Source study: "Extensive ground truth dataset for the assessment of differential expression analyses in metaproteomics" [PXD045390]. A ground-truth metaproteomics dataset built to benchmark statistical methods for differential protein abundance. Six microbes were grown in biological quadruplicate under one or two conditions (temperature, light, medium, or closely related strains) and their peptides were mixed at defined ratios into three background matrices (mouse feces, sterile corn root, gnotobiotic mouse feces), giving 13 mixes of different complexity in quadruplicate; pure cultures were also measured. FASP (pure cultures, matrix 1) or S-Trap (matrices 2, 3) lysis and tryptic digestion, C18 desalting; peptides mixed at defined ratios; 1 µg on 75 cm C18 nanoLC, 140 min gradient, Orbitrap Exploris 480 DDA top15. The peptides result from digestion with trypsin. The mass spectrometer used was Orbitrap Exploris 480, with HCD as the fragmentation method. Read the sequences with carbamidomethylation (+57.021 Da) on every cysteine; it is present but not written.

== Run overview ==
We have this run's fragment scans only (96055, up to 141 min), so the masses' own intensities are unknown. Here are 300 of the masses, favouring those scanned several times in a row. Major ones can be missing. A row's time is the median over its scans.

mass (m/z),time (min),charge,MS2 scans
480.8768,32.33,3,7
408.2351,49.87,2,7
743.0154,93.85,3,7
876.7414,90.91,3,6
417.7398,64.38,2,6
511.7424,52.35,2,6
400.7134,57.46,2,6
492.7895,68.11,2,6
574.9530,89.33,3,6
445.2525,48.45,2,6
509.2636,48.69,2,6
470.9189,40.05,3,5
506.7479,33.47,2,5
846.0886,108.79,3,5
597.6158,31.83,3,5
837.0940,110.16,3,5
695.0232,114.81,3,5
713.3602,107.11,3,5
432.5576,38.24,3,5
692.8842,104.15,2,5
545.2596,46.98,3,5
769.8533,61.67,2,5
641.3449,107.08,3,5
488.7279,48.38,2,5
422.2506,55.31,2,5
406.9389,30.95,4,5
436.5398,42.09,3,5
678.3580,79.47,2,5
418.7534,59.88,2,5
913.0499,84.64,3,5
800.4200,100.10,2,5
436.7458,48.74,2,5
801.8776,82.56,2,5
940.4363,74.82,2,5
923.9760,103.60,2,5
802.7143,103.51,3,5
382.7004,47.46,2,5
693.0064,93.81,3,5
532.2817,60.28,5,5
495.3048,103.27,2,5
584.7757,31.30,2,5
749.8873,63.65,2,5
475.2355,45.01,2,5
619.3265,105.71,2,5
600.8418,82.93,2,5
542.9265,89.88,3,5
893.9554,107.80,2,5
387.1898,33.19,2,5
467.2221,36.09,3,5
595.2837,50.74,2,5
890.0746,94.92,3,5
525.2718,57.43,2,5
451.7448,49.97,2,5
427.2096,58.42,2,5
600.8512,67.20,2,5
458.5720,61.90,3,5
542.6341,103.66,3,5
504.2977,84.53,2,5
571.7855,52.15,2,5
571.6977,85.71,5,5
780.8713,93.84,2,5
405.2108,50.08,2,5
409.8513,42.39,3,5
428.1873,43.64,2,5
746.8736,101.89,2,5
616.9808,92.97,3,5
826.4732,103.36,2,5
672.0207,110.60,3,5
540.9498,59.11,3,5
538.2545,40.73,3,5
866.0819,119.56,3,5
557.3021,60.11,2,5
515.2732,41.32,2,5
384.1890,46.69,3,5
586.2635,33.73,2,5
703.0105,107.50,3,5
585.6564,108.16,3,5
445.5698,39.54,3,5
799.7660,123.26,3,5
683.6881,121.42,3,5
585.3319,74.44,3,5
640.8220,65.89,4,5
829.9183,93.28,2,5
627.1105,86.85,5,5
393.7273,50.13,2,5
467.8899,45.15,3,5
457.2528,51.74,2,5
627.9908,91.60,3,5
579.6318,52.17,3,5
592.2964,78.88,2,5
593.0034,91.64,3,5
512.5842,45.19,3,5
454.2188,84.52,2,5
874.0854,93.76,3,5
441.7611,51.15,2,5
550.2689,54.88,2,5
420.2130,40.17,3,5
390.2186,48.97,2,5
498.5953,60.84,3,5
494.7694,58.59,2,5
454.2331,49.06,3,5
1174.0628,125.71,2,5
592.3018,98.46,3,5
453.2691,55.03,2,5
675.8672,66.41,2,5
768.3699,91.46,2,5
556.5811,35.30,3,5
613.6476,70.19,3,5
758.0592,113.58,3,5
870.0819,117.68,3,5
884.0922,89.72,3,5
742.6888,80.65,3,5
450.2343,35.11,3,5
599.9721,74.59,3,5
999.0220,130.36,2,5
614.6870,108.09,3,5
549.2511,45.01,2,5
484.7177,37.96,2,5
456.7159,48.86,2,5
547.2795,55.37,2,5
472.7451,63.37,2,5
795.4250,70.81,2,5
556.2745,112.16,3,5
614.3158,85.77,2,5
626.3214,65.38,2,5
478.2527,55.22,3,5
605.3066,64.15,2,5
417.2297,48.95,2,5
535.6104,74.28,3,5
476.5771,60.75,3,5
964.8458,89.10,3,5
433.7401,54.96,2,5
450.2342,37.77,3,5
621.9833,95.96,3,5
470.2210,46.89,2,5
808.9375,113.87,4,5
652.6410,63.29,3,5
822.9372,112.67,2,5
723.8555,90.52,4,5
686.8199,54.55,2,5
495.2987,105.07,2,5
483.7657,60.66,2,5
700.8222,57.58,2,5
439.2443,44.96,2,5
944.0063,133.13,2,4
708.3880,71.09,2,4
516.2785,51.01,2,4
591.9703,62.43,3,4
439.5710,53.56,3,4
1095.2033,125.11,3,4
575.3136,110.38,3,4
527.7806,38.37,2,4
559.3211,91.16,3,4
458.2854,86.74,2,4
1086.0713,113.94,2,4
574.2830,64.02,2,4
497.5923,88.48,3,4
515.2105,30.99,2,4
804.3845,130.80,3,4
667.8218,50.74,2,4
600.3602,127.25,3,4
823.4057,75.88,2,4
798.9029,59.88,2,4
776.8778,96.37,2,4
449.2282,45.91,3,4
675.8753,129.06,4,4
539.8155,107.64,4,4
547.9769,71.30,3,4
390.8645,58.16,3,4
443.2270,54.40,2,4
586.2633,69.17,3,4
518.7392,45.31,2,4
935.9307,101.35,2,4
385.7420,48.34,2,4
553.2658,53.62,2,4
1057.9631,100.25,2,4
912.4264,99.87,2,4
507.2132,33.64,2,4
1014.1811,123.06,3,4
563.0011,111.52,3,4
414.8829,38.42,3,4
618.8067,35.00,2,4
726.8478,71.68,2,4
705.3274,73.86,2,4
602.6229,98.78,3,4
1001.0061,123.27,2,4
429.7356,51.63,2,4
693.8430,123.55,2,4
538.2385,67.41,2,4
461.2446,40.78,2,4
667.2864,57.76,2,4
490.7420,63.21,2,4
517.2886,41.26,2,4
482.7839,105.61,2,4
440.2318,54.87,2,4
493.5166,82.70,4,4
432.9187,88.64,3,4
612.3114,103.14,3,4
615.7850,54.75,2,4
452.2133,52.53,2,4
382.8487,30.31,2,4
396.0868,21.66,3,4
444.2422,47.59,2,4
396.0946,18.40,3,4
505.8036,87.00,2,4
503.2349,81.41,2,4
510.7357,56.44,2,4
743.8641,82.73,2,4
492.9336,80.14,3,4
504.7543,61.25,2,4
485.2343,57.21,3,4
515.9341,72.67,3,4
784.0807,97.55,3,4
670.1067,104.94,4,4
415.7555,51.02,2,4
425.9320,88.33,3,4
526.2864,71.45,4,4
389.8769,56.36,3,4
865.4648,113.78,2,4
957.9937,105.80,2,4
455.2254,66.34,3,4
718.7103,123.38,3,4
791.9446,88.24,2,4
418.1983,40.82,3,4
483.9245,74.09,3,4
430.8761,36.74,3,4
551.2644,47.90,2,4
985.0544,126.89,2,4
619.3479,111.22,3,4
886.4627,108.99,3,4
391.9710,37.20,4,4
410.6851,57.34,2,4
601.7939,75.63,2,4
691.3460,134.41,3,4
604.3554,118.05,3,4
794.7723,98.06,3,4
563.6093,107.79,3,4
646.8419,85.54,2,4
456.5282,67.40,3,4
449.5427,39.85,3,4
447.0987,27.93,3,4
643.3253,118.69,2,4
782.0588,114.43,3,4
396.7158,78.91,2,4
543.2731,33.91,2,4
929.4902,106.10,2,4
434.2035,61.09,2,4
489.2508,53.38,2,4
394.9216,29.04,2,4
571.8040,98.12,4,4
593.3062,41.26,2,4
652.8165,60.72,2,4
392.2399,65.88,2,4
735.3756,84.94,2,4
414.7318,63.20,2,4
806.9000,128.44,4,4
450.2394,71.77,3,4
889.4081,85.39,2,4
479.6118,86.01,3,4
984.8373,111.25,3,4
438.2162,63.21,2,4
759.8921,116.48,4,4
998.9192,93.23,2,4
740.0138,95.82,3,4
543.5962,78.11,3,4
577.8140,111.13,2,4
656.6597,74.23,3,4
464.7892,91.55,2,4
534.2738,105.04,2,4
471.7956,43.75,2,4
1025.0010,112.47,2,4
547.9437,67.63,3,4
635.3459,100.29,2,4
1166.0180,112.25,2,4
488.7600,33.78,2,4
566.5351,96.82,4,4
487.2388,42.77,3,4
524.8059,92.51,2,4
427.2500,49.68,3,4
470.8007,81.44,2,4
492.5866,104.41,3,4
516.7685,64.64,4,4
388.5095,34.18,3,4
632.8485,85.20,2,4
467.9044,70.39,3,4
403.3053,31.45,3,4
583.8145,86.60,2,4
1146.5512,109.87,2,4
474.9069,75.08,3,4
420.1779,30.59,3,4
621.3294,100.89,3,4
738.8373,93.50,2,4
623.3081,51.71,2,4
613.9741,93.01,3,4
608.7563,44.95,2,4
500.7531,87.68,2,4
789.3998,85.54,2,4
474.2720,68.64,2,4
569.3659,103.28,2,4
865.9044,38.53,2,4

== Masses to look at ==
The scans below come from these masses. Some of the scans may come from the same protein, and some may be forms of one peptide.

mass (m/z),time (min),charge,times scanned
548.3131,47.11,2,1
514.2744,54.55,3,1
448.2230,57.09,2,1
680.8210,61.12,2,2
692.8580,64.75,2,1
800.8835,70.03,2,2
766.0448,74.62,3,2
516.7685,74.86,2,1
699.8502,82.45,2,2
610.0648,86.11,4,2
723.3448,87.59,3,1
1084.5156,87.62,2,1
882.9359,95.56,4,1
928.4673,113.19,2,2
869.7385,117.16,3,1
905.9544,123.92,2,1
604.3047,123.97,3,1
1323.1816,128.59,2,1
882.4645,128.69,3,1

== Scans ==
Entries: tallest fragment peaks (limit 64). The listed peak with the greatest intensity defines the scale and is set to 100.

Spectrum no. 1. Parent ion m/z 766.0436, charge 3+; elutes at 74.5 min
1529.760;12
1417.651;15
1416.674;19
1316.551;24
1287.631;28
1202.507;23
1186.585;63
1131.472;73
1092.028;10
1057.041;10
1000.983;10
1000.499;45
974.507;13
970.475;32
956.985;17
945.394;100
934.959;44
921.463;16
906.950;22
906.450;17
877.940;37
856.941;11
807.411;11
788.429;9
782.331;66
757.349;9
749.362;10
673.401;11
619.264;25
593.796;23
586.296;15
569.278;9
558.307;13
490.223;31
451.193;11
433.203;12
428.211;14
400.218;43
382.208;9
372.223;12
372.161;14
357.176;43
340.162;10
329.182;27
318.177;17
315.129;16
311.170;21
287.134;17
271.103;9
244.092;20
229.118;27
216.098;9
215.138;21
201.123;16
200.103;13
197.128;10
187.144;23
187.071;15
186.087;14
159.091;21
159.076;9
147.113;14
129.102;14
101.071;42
Assignments: y1 at 147.113, y6 at 673.401, y7 at 788.429, y8 at 974.507, y10 at 1186.585, y10(2+) at 593.796, y11 at 1287.631, y12 at 1416.674, y13 at 1529.760, y16(2+) at 877.940, y17(2+) at 906.450, y18(2+) at 934.959, y19(2+) at 970.475, y21(2+) at 1092.028, b2 at 229.118, b3 at 357.176, b4 at 428.211, y1-H2O at 129.102, b9-H2O at 749.362, a2 at 201.123, a3 at 329.182, a4 at 400.218, AGG internal at 186.087, DQA internal at 315.129, immonium Q at 101.071, immonium W at 159.091, y17(2+) iso1 at 906.950
Interpretation: IDQAGGPGALETPDWDQAAQKK
Certainty: confident
From: Conserved hypothetical exported protein (pRL70182, Q1M9L4, Rhizobium johnstonii)

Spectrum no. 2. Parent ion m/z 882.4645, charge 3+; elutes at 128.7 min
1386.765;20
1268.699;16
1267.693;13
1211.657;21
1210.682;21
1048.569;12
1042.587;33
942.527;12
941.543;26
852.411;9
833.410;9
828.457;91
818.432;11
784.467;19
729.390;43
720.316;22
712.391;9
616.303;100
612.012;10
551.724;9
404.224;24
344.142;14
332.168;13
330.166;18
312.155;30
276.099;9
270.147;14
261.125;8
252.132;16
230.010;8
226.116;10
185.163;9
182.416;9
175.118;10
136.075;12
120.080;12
Assignments: y1 at 175.118, y4 at 404.224, y6 at 616.303, y7 at 729.390, y8 at 828.457, y9 at 941.543, y10 at 1042.587, y12 at 1210.682, y13 at 1267.693, b3 at 330.166, b3-H2O at 312.155, b7-H2O at 720.316, b8-H2O at 833.410, PAT-H2O internal at 252.132, PAT internal at 270.147, DLD internal at 344.142, immonium Y at 136.075, y13 iso1 at 1268.699
Interpretation: DTLYSSAILDLDAGPATIVLPDAGTR
Certainty: probable
From: Conserved hypothetical exported protein (pRL70182, Q1M9L4, Rhizobium johnstonii)

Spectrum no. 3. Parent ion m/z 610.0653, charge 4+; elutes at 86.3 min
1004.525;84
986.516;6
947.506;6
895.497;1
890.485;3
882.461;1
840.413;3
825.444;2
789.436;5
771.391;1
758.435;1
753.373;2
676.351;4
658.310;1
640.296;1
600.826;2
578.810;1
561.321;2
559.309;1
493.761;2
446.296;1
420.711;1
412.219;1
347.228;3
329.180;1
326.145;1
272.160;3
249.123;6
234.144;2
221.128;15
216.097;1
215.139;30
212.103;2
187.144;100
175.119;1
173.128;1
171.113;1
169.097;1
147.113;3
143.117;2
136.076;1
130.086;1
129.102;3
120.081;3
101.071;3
Assignments: y1 at 147.113, y7 at 758.435, y8 at 895.497, y15(2+) at 825.444, y16(2+) at 882.461, b2 at 249.123, b15(2+) at 840.413, y1-H2O at 129.102, y1-NH3 at 130.086, a2 at 221.128, immonium Q at 101.071, immonium F at 120.081
Interpretation: TFVDPNNPDDVKTVHALQDAIK
Certainty: probable
From: Conserved hypothetical exported protein (pRL70182, Q1M9L4, Rhizobium johnstonii)
Probably mixed in: TIGGTLDDVLSK, charge 2, m/z 609.83; its peaks: b2 at 215.139, y2 at 234.144, b3 at 272.160, b4 at 329.180, y3 at 347.228, y4 at 446.296, y5 at 561.321, y6 at 676.351, y7 at 789.436, y8 at 890.485, y9 at 947.506, y10 at 1004.525

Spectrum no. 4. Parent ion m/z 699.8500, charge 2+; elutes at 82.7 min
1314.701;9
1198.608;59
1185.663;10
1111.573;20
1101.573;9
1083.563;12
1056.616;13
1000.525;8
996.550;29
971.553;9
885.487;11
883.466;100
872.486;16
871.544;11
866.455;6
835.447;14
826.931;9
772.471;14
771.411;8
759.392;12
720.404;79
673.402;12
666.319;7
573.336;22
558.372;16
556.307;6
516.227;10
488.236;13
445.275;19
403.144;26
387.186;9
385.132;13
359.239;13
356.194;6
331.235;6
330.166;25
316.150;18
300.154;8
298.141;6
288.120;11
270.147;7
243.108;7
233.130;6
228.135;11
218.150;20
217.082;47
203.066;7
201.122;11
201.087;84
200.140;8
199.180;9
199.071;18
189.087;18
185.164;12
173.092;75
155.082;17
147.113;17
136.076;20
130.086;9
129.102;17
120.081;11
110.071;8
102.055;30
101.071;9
Assignments: y1 at 147.113, y2 at 218.150, y3 at 331.235, y4 at 445.275, y5 at 573.336, y6 at 720.404, y7 at 883.466, y8 at 996.550, y9 at 1111.573, y10 at 1198.608, b2 at 201.087, b3 at 288.120, b4 at 403.144, b5 at 516.227, y1-H2O at 129.102, y1-NH3 at 130.086, y2-H2O at 200.140, y2-NH3 at 201.122, y5-NH3 at 556.307, b4-H2O at 385.132, a2 at 173.092, a5 at 488.236, ES-CO internal at 189.087, ES-H2O internal at 199.071, SD internal at 203.066, ES internal at 217.082, NI internal at 228.135, QN internal at 243.108, SDL-H2O internal at 298.141, SDL internal at 316.150, QNI internal at 356.194, immonium Q at 101.071, immonium E at 102.055, immonium F at 120.081, immonium Y at 136.076
Interpretation: AESDLYFQNIAK
Certainty: confident
From: Conserved hypothetical exported protein (pRL70182, Q1M9L4, Rhizobium johnstonii)

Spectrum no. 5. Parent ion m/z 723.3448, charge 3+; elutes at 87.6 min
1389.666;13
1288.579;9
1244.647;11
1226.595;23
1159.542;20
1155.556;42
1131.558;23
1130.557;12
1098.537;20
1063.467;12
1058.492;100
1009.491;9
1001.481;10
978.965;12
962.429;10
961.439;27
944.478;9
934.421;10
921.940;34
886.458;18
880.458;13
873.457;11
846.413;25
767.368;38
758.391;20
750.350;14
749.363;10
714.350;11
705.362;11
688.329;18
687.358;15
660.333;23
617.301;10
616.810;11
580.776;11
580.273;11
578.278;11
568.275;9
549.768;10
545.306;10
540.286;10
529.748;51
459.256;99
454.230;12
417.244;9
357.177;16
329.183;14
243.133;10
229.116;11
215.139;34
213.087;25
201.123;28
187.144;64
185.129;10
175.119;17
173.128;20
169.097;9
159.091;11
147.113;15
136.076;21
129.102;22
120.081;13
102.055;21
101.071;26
Compared with scan 1, the neutral mass is about 128.10 Da lighter. Shared peaks include that scan's b2, b3 and y1. Moved by the same mass, divided by the ion's charge: scan 1's y6 to 545.306 (y5 here), y7 to 660.333 (y6 here), y8 to 846.413 (y7 here), y10 to 1058.492 (y9 here), y10(2+) to 529.748 (y9(2+) here).
Assignments: y1 at 147.113, y4 at 417.244, y5 at 545.306, y6 at 660.333, y7 at 846.413, y8 at 961.439, y9 at 1058.492, y9(2+) at 529.748, y10 at 1159.542, y10(2+) at 580.273, y11 at 1288.579, b2 at 229.116, b3 at 357.177, b9 at 767.368, b10 at 880.458, b11 at 1009.491, y1-H2O at 129.102, b9-H2O at 749.363, b9-NH3 at 750.350, a2 at 201.123, a3 at 329.183, immonium Q at 101.071, immonium E at 102.055, immonium W at 159.091, y10(2+) iso1 at 580.776
Interpretation: IDQAGGPGALETPDWDQAAQK
Certainty: confident
From: Conserved hypothetical exported protein (pRL70182, Q1M9L4, Rhizobium johnstonii)

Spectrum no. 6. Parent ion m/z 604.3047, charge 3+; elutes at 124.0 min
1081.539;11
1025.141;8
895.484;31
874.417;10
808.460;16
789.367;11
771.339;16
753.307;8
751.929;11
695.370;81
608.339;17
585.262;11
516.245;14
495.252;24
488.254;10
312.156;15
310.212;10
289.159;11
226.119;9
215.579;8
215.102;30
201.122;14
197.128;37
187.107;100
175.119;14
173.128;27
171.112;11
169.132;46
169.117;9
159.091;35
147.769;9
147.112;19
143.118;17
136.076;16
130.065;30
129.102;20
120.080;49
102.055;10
Assignments: y1 at 147.112, y4 at 495.252, y5 at 608.339, y6 at 695.370, y7 at 808.460, y8 at 895.484, b2 at 215.102, b3 at 312.156, y1-H2O at 129.102, y2-NH3 at 201.122, a2 at 187.107, VP-CO internal at 169.132, VP internal at 197.128, PVDGF internal at 516.245, immonium F at 120.080, immonium Y at 136.076, immonium W at 159.091
Interpretation: DVPVDGFWSISLYNAK
Certainty: confident
From: Conserved hypothetical exported protein (pRL70182, Q1M9L4, Rhizobium johnstonii)

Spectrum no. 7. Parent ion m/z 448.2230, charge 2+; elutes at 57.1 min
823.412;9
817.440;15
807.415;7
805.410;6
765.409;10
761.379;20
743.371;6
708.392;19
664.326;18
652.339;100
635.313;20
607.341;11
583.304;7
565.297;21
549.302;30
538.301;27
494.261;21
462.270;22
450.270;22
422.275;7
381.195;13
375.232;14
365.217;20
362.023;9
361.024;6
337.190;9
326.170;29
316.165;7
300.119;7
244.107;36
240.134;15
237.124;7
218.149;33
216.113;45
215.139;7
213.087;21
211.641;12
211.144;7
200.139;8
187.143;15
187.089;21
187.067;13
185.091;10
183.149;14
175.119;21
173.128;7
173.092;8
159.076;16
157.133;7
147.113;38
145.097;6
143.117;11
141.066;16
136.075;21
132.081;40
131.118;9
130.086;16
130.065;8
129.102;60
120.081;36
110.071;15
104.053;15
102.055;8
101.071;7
Assignments: y1 at 175.119, y3 at 375.232, y4 at 538.301, y5 at 652.339, b2 at 244.107, y5-NH3 at 635.313, a2 at 216.113, immonium Y at 136.075
Interpretation: GWNYTVR
Certainty: likely
From: Conserved hypothetical exported protein (pRL70182, Q1M9L4, Rhizobium johnstonii), if the peptide is right
Probably mixed in: EKPIDPDSPFAK, charge 3, m/z 448.57; its peaks: y1 at 147.113, y2 at 218.149, y3 at 365.217, y4 at 462.270, y5 at 549.302, b5 at 583.304, y6 at 664.326, y7 at 761.379

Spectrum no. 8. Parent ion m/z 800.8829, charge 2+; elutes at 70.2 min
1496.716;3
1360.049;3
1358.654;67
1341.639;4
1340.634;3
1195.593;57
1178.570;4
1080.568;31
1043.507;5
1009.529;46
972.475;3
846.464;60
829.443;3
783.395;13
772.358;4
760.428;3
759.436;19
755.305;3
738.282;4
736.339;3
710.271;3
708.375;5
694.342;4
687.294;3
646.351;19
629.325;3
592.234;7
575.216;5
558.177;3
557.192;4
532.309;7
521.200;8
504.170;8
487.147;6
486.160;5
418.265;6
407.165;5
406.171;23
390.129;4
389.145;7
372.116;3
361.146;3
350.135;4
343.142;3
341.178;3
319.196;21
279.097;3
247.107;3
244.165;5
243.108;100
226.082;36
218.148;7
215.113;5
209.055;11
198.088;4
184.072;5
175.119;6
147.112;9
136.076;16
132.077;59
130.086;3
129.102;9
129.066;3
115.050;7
Assignments: y1 at 147.112, y2 at 218.148, y3 at 319.196, y4 at 418.265, y5 at 532.309, y6 at 646.351, y7 at 759.436, y8 at 846.464, y9 at 1009.529, y10 at 1080.568, y11 at 1195.593, y12 at 1358.654, b2 at 243.108, b3 at 406.171, b4 at 521.200, b5 at 592.234, b6 at 755.305, y1-H2O at 129.102, y1-NH3 at 130.086, y6-NH3 at 629.325, y8-NH3 at 829.443, y11-NH3 at 1178.570, y12-H2O at 1340.634, y12-NH3 at 1341.639, b2-NH3 at 226.082, b3-NH3 at 389.145, b4-NH3 at 504.170, a2 at 215.113, YD internal at 279.097, YDA internal at 350.135, immonium Y at 136.076
Interpretation: NQYDAYSLNNVTAK
Certainty: confident
From: Conserved hypothetical exported protein (pRL70182, Q1M9L4, Rhizobium johnstonii)

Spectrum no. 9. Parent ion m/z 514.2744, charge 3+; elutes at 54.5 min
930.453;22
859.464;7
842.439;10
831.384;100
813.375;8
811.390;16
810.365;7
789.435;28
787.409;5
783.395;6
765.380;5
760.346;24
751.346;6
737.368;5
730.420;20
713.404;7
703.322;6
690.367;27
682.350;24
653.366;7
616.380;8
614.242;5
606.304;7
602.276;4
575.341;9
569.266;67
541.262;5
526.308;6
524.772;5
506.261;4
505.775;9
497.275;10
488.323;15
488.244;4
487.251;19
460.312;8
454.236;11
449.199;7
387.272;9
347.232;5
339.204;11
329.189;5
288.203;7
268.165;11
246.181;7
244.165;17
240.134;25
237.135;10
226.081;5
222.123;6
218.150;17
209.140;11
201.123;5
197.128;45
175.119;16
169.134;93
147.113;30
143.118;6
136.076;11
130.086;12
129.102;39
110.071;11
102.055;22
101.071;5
Assignments: y1 at 175.119, y2 at 288.203, y3 at 387.272, y4 at 488.323, y5 at 616.380, y6 at 730.420, y7 at 859.464, b4 at 454.236, b5 at 569.266, b6 at 682.350, b7 at 811.390, y7-NH3 at 842.439, a7 at 783.395, immonium Q at 101.071, immonium E at 102.055
Interpretation: REPADIENQTVIR
Certainty: confident
From: Conserved hypothetical exported protein (pRL70182, Q1M9L4, Rhizobium johnstonii)

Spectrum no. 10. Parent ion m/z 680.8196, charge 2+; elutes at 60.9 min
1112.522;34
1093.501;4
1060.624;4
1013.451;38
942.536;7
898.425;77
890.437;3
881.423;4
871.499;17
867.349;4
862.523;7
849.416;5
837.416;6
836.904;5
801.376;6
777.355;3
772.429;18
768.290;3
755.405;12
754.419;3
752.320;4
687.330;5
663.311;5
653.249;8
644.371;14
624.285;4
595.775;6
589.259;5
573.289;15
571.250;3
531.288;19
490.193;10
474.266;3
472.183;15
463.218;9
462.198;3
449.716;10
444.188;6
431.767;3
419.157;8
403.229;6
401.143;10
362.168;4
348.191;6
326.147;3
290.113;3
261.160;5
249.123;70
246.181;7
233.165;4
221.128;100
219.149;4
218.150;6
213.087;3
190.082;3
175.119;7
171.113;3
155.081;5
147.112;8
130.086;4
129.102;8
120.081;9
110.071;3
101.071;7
Assignments: y1 at 147.112, y2 at 246.181, y5 at 573.289, y6 at 687.330, y7 at 801.376, y8 at 898.425, y8(2+) at 449.716, y9 at 1013.451, y10 at 1112.522, b2 at 249.123, b3 at 348.191, b4 at 463.218, y1-H2O at 129.102, y1-NH3 at 130.086, a2 at 221.128, DP internal at 213.087, PNN internal at 326.147, FVD internal at 362.168, PNNPDD internal at 653.249, immonium F at 120.081
Interpretation: TFVDPNNPDDVK
Certainty: confident
From: Conserved hypothetical exported protein (pRL70182, Q1M9L4, Rhizobium johnstonii)

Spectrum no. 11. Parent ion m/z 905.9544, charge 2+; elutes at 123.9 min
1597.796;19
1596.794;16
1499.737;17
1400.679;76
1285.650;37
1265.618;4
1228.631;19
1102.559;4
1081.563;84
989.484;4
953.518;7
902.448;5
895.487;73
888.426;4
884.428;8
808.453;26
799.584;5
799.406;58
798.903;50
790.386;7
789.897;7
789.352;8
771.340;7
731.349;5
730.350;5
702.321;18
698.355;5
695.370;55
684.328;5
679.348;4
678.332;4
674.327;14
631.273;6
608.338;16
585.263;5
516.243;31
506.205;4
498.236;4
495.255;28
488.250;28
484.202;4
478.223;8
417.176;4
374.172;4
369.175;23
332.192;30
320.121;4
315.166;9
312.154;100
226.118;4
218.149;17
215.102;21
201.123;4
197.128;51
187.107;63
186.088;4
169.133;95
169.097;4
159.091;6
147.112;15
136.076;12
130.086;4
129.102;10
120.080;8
Same neutral mass as scan 6, at another charge and at about the same time. The peaks in common include that scan's b2, b3, y1, y4, y5, y6, y7 and y8.
Assignments: y1 at 147.112, y2 at 218.149, y3 at 332.192, y4 at 495.255, y5 at 608.338, y6 at 695.370, y7 at 808.453, y8 at 895.487, y9 at 1081.563, y10 at 1228.631, y11 at 1285.650, y12 at 1400.679, y13 at 1499.737, y14 at 1596.794, y14(2+) at 798.903, b2 at 215.102, b3 at 312.154, y1-H2O at 129.102, y1-NH3 at 130.086, y2-NH3 at 201.123, y3-NH3 at 315.166, y4-NH3 at 478.223, y14-H2O(2+) at 789.897, y14-NH3(2+) at 790.386, a2 at 187.107, VP-CO internal at 169.133, NA internal at 186.088, VP internal at 197.128, DGF internal at 320.121, PVDG internal at 369.175, DGFW internal at 506.205, PVDGF internal at 516.243, PVDGFW internal at 702.321, immonium F at 120.080, immonium Y at 136.076, immonium W at 159.091, y14(2+) iso1 at 799.406, y14 iso1 at 1597.796
Interpretation: DVPVDGFWSISLYNAK
Certainty: confident
From: Conserved hypothetical exported protein (pRL70182, Q1M9L4, Rhizobium johnstonii)

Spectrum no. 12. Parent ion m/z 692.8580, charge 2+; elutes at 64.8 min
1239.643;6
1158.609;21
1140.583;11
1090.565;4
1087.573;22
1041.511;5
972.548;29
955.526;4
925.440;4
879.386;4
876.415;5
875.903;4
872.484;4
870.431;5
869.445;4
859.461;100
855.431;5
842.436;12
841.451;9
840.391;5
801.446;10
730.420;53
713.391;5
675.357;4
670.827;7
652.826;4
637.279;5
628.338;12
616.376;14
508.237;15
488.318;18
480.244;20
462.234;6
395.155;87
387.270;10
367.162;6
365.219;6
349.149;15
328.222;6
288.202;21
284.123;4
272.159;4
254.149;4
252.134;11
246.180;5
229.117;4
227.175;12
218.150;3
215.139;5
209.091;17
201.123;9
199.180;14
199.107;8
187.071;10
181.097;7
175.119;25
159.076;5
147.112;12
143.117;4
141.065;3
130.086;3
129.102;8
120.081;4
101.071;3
Against scan 9, the neutral mass is about 156.10 Da lighter. Recurring here: scan 9's y1, y2, y3, y4, y5, y6 and y7.
Assignments: y1 at 175.119, y2 at 288.202, y3 at 387.270, y4 at 488.318, y5 at 616.376, y6 at 730.420, y7 at 859.461, y8 at 972.548, y9 at 1087.573, y10 at 1158.609, y11(2+) at 628.338, y6-NH3 at 713.391, y7-H2O at 841.451, y7-NH3 at 842.436, y8-NH3 at 955.526, b2-H2O at 209.091, b4-H2O at 395.155, b5-H2O at 508.237, b6-H2O at 637.279, b8-H2O at 879.386, a2 at 199.107, AD-CO internal at 159.076, AD internal at 187.071, TV internal at 201.123, DI internal at 229.117, PAD internal at 284.123, immonium Q at 101.071
Interpretation: EPADIENQTVIR
Certainty: confident
From: Conserved hypothetical exported protein (pRL70182, Q1M9L4, Rhizobium johnstonii)

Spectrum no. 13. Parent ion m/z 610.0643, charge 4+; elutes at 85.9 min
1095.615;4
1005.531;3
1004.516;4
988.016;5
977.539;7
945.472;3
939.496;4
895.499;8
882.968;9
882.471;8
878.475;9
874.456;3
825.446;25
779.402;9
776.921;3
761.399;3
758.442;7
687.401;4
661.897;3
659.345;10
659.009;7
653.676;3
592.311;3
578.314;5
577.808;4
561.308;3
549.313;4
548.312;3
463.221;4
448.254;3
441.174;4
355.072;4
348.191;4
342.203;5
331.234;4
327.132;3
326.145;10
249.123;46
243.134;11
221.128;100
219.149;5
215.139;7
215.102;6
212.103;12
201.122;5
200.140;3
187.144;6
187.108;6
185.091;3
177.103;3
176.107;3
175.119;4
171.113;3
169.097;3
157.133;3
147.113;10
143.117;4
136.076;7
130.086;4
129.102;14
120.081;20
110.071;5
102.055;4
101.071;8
Same precursor as scan 3 and at about the same time. Shared peaks include scan 3's b2, y1, y7, y8, y15(2+) and y16(2+).
Assignments: y1 at 147.113, y3 at 331.234, y6 at 687.401, y7 at 758.442, y8 at 895.499, y8(2+) at 448.254, y10 at 1095.615, y10(2+) at 548.312, y12(2+) at 661.897, y14(2+) at 776.921, y15(2+) at 825.446, y16(2+) at 882.471, y17(2+) at 939.496, y18(2+) at 988.016, y18(3+) at 659.009, y21(3+) at 779.402, b2 at 249.123, b3 at 348.191, b4 at 463.221, y1-H2O at 129.102, y1-NH3 at 130.086, y8-NH3 at 878.475, y9-NH3 at 977.539, a2 at 221.128, VD-CO internal at 187.108, TV internal at 201.122, PN internal at 212.103, VD internal at 215.102, PNN internal at 326.145, DPN internal at 327.132, DPNN internal at 441.174, immonium Q at 101.071, immonium H at 110.071, immonium F at 120.081, y18(3+) iso1 at 659.345, y16(2+) iso1 at 882.968
Interpretation: TFVDPNNPDDVKTVHALQDAIK
Certainty: confident
From: Conserved hypothetical exported protein (pRL70182, Q1M9L4, Rhizobium johnstonii)

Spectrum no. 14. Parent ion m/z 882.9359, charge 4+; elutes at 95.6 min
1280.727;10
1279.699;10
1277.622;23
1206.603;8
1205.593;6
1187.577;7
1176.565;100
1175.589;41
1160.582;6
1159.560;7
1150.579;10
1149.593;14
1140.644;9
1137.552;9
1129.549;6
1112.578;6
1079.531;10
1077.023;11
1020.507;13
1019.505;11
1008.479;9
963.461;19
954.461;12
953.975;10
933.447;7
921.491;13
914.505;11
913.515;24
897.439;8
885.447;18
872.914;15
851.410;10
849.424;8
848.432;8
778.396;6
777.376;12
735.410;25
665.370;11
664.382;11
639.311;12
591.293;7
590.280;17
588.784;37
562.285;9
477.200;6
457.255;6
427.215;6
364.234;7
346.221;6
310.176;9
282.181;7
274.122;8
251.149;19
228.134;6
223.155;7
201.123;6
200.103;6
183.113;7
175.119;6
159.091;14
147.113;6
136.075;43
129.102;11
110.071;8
Assignments: y1 at 147.113, y2 at 310.176, y6 at 665.370, y9 at 1008.479, y10 at 1079.531, y11 at 1176.565, y11(2+) at 588.784, y12 at 1277.622, y12(2+) at 639.311, y19(2+) at 1020.507, b2 at 251.149, b3 at 364.234, b7 at 664.382, b8 at 735.410, b9 at 921.491, b12 at 1149.593, b19(2+) at 963.461, b21(2+) at 1077.023, y1-H2O at 129.102, y11-NH3 at 1159.560, y18-H2O(2+) at 953.975, b3-H2O at 346.221, b18-H2O(2+) at 872.914, b19-H2O(2+) at 954.461, a2 at 223.155, VT-H2O internal at 183.113, VT internal at 201.123, LN internal at 228.134, immonium H at 110.071, immonium Y at 136.075, immonium W at 159.091
Interpretation: HLIASAAAWGGNPDKDASYLNVTPANNDGNAIYK
Certainty: probable
From: Conserved hypothetical exported protein (pRL70182, Q1M9L4, Rhizobium johnstonii)

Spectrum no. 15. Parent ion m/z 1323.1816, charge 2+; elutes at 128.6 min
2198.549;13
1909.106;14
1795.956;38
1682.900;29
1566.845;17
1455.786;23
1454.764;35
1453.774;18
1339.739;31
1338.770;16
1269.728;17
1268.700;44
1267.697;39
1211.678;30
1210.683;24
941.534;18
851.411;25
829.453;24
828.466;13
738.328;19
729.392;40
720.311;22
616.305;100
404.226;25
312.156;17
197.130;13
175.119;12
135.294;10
Same neutral mass as scan 2, in a different charge state and at about the same time. Recurring here: that scan's y1, y4, y6, y7, y8, y9, y12 and y13.
Assignments: y1 at 175.119, y4 at 404.226, y6 at 616.305, y7 at 729.392, y8 at 828.466, y9 at 941.534, y12 at 1210.683, y13 at 1267.697, y15 at 1453.774, y16 at 1566.845, b7 at 738.328, b8 at 851.411, b3-H2O at 312.156, b7-H2O at 720.311, y12 iso1 at 1211.678, y13 iso1 at 1268.700
Interpretation: DTLYSSAILDLDAGPATIVLPDAGTR
Certainty: probable
From: Conserved hypothetical exported protein (pRL70182, Q1M9L4, Rhizobium johnstonii)

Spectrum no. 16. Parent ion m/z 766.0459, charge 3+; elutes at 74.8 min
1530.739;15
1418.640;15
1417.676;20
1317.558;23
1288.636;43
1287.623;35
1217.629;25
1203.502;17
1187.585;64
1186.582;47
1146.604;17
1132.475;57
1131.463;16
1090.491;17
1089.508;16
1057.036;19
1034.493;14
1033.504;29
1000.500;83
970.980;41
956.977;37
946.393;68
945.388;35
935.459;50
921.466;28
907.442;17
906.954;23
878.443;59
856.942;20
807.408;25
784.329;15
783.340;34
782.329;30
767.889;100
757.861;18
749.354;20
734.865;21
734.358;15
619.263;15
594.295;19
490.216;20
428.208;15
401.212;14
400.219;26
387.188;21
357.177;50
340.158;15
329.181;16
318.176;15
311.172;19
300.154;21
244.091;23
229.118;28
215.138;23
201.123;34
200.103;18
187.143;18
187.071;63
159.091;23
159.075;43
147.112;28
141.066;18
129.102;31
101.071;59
The same precursor as scan 1 and at about the same time. Shared peaks include that scan's b2, b3, b4, y1, y10 and y11.
Assignments: y1 at 147.112, y10 at 1186.582, y11 at 1287.623, y20(2+) at 1034.493, b2 at 229.118, b3 at 357.177, b4 at 428.208, y1-H2O at 129.102, b9-H2O at 749.354, a2 at 201.123, a3 at 329.181, a4 at 400.219, immonium Q at 101.071, immonium W at 159.091, y10 iso1 at 1187.585, y11 iso1 at 1288.636
Interpretation: IDQAGGPGALETPDWDQAAQKK
Certainty: probable
From: Conserved hypothetical exported protein (pRL70182, Q1M9L4, Rhizobium johnstonii)

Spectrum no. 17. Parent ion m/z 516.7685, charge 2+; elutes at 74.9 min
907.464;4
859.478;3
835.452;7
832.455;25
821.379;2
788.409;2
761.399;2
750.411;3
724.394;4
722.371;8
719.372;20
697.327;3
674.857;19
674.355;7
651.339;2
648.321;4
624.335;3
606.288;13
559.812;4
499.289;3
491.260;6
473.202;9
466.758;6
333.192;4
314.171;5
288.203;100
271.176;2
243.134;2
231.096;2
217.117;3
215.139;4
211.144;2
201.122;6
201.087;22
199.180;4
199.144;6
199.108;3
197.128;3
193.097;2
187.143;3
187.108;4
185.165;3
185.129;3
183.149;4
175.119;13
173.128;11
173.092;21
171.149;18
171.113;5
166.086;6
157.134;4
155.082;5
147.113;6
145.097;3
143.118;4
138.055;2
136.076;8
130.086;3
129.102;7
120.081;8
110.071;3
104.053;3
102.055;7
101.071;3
Assignments: y1 at 147.113, y2 at 333.192, y4 at 491.260, y5 at 606.288, y6 at 719.372, y7 at 832.455, b2 at 201.087, b3 at 314.171, y1-H2O at 129.102, y1-NH3 at 130.086, a2 at 173.092, immonium E at 102.055
Interpretation: AEILDGTWK
Certainty: probable
From: Conserved hypothetical exported protein (pRL70182, Q1M9L4, Rhizobium johnstonii)

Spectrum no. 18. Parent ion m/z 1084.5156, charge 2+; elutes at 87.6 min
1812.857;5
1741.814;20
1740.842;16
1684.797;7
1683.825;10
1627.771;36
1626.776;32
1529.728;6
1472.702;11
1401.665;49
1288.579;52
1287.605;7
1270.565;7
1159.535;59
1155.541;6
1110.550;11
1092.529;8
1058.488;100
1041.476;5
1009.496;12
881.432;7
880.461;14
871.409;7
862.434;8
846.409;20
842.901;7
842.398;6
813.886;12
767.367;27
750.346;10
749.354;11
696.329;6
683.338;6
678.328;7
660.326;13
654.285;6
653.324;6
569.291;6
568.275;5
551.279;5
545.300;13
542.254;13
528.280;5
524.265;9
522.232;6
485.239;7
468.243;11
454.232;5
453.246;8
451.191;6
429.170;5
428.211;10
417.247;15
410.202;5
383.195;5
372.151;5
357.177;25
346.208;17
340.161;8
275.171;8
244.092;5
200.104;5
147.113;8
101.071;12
The same neutral mass as scan 5, in a different charge state and at about the same time. Shared peaks include scan 5's y1, y4, y5, y6, y7, y9, y10 and y11.
Assignments: y1 at 147.113, y2 at 275.171, y3 at 346.208, y4 at 417.247, y5 at 545.300, y6 at 660.326, y7 at 846.409, y9 at 1058.488, y10 at 1159.535, y11 at 1288.579, y12 at 1401.665, y13 at 1472.702, y14 at 1529.728, y15 at 1626.776, y15(2+) at 813.886, y16(2+) at 842.398, y17 at 1740.842, b3 at 357.177, b4 at 428.211, b5 at 485.239, b6 at 542.254, b8 at 696.329, b9 at 767.367, b10 at 880.461, b11 at 1009.496, b12 at 1110.550, y5-NH3 at 528.280, y9-NH3 at 1041.476, y11-H2O at 1270.565, b4-H2O at 410.202, b8-H2O at 678.328, b9-H2O at 749.354, b9-NH3 at 750.346, b10-H2O at 862.434, b12-H2O at 1092.529, QA internal at 200.104, DQ internal at 244.092, DQAG internal at 372.151, PGALE internal at 468.243, PGALET internal at 569.291, immonium Q at 101.071, y16(2+) iso1 at 842.901, y15 iso1 at 1627.771
Interpretation: IDQAGGPGALETPDWDQAAQK
Certainty: confident
From: Conserved hypothetical exported protein (pRL70182, Q1M9L4, Rhizobium johnstonii)

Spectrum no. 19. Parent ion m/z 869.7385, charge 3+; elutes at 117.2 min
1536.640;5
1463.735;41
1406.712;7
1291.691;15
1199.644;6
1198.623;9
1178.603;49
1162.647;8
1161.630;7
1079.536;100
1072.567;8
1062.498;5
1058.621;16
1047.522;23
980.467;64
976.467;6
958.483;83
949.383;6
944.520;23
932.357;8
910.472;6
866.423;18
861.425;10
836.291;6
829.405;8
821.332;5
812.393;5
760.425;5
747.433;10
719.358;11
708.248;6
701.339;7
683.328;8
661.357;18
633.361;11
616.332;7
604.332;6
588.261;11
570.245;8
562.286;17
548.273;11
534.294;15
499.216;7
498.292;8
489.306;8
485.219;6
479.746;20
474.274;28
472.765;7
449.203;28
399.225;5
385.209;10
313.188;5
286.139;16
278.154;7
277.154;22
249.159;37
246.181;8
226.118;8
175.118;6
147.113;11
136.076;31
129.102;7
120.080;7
Assignments: y1 at 147.113, y2 at 278.154, y4 at 474.274, y7 at 861.425, y8 at 958.483, y8(2+) at 479.746, b7 at 588.261, b8 at 701.339, b9 at 829.405, b10 at 976.467, b16 at 1536.640, y1-H2O at 129.102, b6-H2O at 499.216, b7-H2O at 570.245, b8-H2O at 683.328, AIQ internal at 313.188, IPNC internal at 485.219, immonium F at 120.080
Interpretation: SGDGSIAIQFGGCDGNIPNCLPVMK
Certainty: probable
From: Conserved hypothetical exported protein (pRL70182, Q1M9L4, Rhizobium johnstonii)
Probably mixed in: YLGDLVVNFDDSGVVK, charge 2, m/z 870.45; its peaks: y2 at 246.181, b2 at 277.154, b4 at 449.203, y5 at 489.306, b5 at 562.286, y6 at 604.332, b6 at 661.357, y7 at 719.358, b7 at 760.425, y8 at 866.423, y9 at 980.467, y10 at 1079.536, y11 at 1178.603, y12 at 1291.691, y13 at 1406.712, y14 at 1463.735

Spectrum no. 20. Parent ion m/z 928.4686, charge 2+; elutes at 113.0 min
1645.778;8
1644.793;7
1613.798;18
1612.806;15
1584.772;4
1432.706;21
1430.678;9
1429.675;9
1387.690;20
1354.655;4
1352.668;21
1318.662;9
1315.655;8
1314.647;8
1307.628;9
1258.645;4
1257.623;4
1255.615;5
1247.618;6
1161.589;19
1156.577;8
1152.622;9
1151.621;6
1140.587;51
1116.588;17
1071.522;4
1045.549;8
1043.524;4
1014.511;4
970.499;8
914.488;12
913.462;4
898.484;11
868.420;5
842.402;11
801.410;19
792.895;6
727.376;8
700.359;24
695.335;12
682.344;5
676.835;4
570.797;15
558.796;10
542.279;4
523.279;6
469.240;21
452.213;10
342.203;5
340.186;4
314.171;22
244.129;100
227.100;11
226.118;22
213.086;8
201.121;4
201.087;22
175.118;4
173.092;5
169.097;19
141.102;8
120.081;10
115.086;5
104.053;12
Against scan 17, the neutral mass is about 823.40 Da heavier. Shared peaks include scan 17's b2 and b3. Shifted by that mass: that scan's y1 to 970.499 (y9 here), y2 to 1156.577 (y10 here), y4 to 1314.647 (y12 here), y5 to 1429.675 (y13 here).
Assignments: y3 at 244.129, y5 at 469.240, y7 at 695.335, y8 at 842.402, y9 at 970.499, y10 at 1156.577, y11 at 1257.623, y12 at 1314.647, y13 at 1429.675, b2 at 201.087, b3 at 314.171, b5 at 542.279, b10 at 1161.589, b11 at 1258.645, b12 at 1387.690, b14 at 1612.806, y3-H2O at 226.118, y5-NH3 at 452.213, b7-H2O at 682.344, b8-H2O at 868.420, a2 at 173.092, PA-CO internal at 141.102, PA internal at 169.097, PE internal at 227.100, ILD internal at 342.203, immonium F at 120.081, y12 iso1 at 1315.655, y13 iso1 at 1430.678, b14 iso1 at 1613.798
Interpretation: AEILDGTWKFPEPQPAG
Certainty: confident
From: Conserved hypothetical exported protein (pRL70182, Q1M9L4, Rhizobium johnstonii)
Probably mixed in: SMAERPIIFAMANPDPEITPEEVAR, charge 3, m/z 928.80; its peaks: y1 at 175.118, y6 at 700.359, y7 at 801.410, b8 at 898.484, y8 at 914.488, b9 at 1045.549, b10 at 1116.588, y10 at 1140.587, b11 at 1247.618, y11 at 1255.615, b12 at 1318.662, y12 at 1352.668, b13 at 1432.706, b15 at 1644.793

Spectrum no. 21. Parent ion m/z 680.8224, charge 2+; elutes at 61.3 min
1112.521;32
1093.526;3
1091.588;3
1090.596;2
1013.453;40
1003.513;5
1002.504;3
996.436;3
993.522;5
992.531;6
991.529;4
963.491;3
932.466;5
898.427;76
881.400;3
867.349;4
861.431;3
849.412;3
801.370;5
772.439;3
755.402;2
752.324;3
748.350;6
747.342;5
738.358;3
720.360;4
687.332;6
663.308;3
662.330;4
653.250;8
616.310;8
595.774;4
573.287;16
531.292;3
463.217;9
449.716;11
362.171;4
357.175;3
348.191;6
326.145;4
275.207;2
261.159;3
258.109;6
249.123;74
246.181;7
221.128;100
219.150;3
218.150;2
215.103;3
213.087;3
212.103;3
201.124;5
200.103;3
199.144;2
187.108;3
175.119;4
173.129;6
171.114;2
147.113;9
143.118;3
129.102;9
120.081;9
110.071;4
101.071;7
Same precursor as scan 10 and at about the same time. The peaks in common include scan 10's y2, y5, y6, y7, y8, y8(2+), y9 and y10.
Assignments: y1 at 147.113, y2 at 246.181, y5 at 573.287, y6 at 687.332, y7 at 801.370, y8 at 898.427, y8(2+) at 449.716, y9 at 1013.453, y10 at 1112.521, b2 at 249.123, b3 at 348.191, b4 at 463.217, y1-H2O at 129.102, y8-NH3 at 881.400, a2 at 221.128, VD-CO internal at 187.108, PN internal at 212.103, DP internal at 213.087, VD internal at 215.103, PNN internal at 326.145, FVD internal at 362.171, PNNPDD internal at 653.250, immonium F at 120.081
Interpretation: TFVDPNNPDDVK
Certainty: confident
From: Conserved hypothetical exported protein (pRL70182, Q1M9L4, Rhizobium johnstonii)

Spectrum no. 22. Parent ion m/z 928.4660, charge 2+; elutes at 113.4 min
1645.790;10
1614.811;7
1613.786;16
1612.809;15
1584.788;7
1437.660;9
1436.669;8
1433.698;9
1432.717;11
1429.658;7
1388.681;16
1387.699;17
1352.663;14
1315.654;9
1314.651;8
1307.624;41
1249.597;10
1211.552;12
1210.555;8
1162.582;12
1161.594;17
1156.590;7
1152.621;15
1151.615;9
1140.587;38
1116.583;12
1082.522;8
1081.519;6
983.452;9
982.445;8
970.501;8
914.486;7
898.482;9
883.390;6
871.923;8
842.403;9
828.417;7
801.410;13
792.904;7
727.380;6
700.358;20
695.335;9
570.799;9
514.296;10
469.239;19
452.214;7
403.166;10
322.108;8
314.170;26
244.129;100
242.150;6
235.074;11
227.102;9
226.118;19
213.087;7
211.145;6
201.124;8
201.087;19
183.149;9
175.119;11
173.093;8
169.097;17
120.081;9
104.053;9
Same precursor as scan 20 and at about the same time. Shared peaks include that scan's y3, y5, y7, y8, y9, y10, y12 and y13.
Assignments: y3 at 244.129, y5 at 469.239, y7 at 695.335, y8 at 842.403, y9 at 970.501, y10 at 1156.590, y12 at 1314.651, y13 at 1429.658, y15(2+) at 828.417, b2 at 201.087, b3 at 314.170, b7 at 700.358, b10 at 1161.594, b12 at 1387.699, b14 at 1612.809, y3-H2O at 226.118, y5-NH3 at 452.214, a2 at 173.093, immonium F at 120.081, y12 iso1 at 1315.654
Interpretation: AEILDGTWKFPEPQPAG
Certainty: confident
From: Conserved hypothetical exported protein (pRL70182, Q1M9L4, Rhizobium johnstonii)
Probably mixed in: SMAERPIIFAMANPDPEITPEEVAR, charge 3, m/z 928.80; its peaks: y1 at 175.119, y7 at 801.410, b8 at 898.482, b10 at 1116.583, y10 at 1140.587, y12 at 1352.663

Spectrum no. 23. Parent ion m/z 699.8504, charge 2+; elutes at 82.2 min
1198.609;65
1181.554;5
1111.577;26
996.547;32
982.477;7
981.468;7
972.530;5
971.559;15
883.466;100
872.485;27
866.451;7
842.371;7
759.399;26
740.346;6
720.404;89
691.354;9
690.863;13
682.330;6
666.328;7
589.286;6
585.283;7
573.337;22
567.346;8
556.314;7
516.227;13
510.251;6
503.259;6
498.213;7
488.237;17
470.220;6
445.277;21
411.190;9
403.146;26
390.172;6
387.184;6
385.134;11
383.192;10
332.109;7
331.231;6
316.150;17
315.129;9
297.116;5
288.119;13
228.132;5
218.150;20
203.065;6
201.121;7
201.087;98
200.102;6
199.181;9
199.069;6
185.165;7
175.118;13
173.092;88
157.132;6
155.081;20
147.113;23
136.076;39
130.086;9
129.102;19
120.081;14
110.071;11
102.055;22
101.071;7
Same precursor as scan 4 and at about the same time. Shared peaks include that scan's y3, y4, y5, y6, y7, y8, y9 and y10.
Assignments: y1 at 147.113, y2 at 218.150, y3 at 331.231, y4 at 445.277, y5 at 573.337, y6 at 720.404, y7 at 883.466, y8 at 996.547, y9 at 1111.577, y10 at 1198.609, b2 at 201.087, b3 at 288.119, b4 at 403.146, b5 at 516.227, b10 at 1181.554, y1-H2O at 129.102, y1-NH3 at 130.086, y2-NH3 at 201.121, y5-NH3 at 556.314, b4-H2O at 385.134, b5-H2O at 498.213, a2 at 173.092, a5 at 488.237, SD internal at 203.065, NI internal at 228.132, SDL internal at 316.150, ESD internal at 332.109, FQNI internal at 503.259, immonium Q at 101.071, immonium E at 102.055, immonium F at 120.081, immonium Y at 136.076
Interpretation: AESDLYFQNIAK
Certainty: confident
From: Conserved hypothetical exported protein (pRL70182, Q1M9L4, Rhizobium johnstonii)

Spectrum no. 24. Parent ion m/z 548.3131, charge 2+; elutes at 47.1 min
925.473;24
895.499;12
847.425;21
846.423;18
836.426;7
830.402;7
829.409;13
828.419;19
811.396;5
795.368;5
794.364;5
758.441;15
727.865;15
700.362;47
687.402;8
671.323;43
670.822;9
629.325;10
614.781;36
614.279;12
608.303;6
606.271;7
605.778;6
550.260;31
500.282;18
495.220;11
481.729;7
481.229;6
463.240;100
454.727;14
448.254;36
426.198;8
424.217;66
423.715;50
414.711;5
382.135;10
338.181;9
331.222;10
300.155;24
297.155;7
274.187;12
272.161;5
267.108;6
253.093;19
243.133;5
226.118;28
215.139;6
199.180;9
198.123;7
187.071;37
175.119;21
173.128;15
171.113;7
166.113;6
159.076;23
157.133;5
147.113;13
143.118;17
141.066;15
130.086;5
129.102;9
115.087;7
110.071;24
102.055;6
Against scan 13, the neutral mass is about 1341.62 Da lighter. Shared peaks include scan 13's y1, y6, y7, y8 and y8(2+).
Assignments: y1 at 147.113, y6 at 687.402, y7 at 758.441, y8 at 895.499, y8(2+) at 448.254, b3 at 338.181, b8 at 836.426, y1-H2O at 129.102, y1-NH3 at 130.086, a2 at 173.128, immonium H at 110.071
Interpretation: TVHALQDAIK
Certainty: probable
From: Conserved hypothetical exported protein (pRL70182, Q1M9L4, Rhizobium johnstonii)
Probably mixed in: AVPQAEPEVR, charge 2, m/z 548.29; its peaks: b2 at 171.113, y1 at 175.119, y2 at 274.187, y4 at 500.282, y5 at 629.325, y6 at 700.362, y7 at 828.419, y8 at 925.473

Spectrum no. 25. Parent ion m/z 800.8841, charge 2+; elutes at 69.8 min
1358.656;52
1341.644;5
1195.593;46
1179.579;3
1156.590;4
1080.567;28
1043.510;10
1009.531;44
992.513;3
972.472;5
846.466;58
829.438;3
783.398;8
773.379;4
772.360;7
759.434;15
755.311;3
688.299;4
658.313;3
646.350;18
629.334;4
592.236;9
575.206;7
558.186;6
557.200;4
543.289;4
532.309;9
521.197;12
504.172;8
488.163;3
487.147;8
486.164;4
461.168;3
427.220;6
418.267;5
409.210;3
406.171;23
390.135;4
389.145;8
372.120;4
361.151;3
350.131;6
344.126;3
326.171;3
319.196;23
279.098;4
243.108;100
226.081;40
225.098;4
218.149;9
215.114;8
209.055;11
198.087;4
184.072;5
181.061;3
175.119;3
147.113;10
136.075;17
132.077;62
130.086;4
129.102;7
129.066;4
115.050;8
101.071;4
Same precursor as scan 8 and at about the same time. Recurring here: that scan's y5, y6, y7, y8, y9, y10, y11 and y12.
Assignments: y1 at 147.113, y2 at 218.149, y3 at 319.196, y4 at 418.267, y5 at 532.309, y6 at 646.350, y7 at 759.434, y8 at 846.466, y9 at 1009.531, y10 at 1080.567, y11 at 1195.593, y12 at 1358.656, b2 at 243.108, b3 at 406.171, b4 at 521.197, b5 at 592.236, y1-H2O at 129.102, y1-NH3 at 130.086, y8-NH3 at 829.438, b2-H2O at 225.098, b2-NH3 at 226.081, b3-NH3 at 389.145, b4-NH3 at 504.172, b5-NH3 at 575.206, a2 at 215.114, YD internal at 279.098, YDA internal at 350.131, immonium Q at 101.071, immonium Y at 136.075
Interpretation: NQYDAYSLNNVTAK
Certainty: confident
From: Conserved hypothetical exported protein (pRL70182, Q1M9L4, Rhizobium johnstonii)

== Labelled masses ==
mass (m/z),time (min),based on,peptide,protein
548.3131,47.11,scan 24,TVHALQDAIK,Conserved hypothetical exported protein (Q1M9L4)
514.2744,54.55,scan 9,REPADIENQTVIR,Conserved hypothetical exported protein (Q1M9L4)
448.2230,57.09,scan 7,GWNYTVR (uncertain),"Conserved hypothetical exported protein (Q1M9L4), if the peptide is right"
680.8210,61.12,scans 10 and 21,TFVDPNNPDDVK,Conserved hypothetical exported protein (Q1M9L4)
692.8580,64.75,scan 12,EPADIENQTVIR,Conserved hypothetical exported protein (Q1M9L4)
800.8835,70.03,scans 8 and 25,NQYDAYSLNNVTAK,Conserved hypothetical exported protein (Q1M9L4)
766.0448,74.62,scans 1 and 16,IDQAGGPGALETPDWDQAAQKK,Conserved hypothetical exported protein (Q1M9L4)
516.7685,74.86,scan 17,AEILDGTWK,Conserved hypothetical exported protein (Q1M9L4)
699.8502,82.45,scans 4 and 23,AESDLYFQNIAK,Conserved hypothetical exported protein (Q1M9L4)
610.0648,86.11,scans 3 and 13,TFVDPNNPDDVKTVHALQDAIK,Conserved hypothetical exported protein (Q1M9L4)
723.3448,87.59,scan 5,IDQAGGPGALETPDWDQAAQK,Conserved hypothetical exported protein (Q1M9L4)
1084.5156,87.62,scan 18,IDQAGGPGALETPDWDQAAQK,Conserved hypothetical exported protein (Q1M9L4)
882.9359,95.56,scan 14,HLIASAAAWGGNPDKDASYLNVTPANNDGNAIYK,Conserved hypothetical exported protein (Q1M9L4)
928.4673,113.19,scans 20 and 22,AEILDGTWKFPEPQPAG,Conserved hypothetical exported protein (Q1M9L4)
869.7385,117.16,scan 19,SGDGSIAIQFGGCDGNIPNCLPVMK,Conserved hypothetical exported protein (Q1M9L4)
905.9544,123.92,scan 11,DVPVDGFWSISLYNAK,Conserved hypothetical exported protein (Q1M9L4)
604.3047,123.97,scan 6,DVPVDGFWSISLYNAK,Conserved hypothetical exported protein (Q1M9L4)
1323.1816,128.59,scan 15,DTLYSSAILDLDAGPATIVLPDAGTR,Conserved hypothetical exported protein (Q1M9L4)
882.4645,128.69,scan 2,DTLYSSAILDLDAGPATIVLPDAGTR,Conserved hypothetical exported protein (Q1M9L4)

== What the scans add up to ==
- Scans 1, 2, 3, 4, 5, 6, 8, 9, 10, 11, 12, 13, 14, 15, 16, 17, 18, 19, 20, 21, 22, 23, 24 and 25: 15 peptides of Conserved hypothetical exported protein (pRL70182, Q1M9L4, Rhizobium johnstonii). These scans cover residues 37-48, 59-71, 75-100, 140-183, 213-246, 251-266, 272-285, 287-311 and 324-340 of its 340 residues. Scan 7 may belong here too.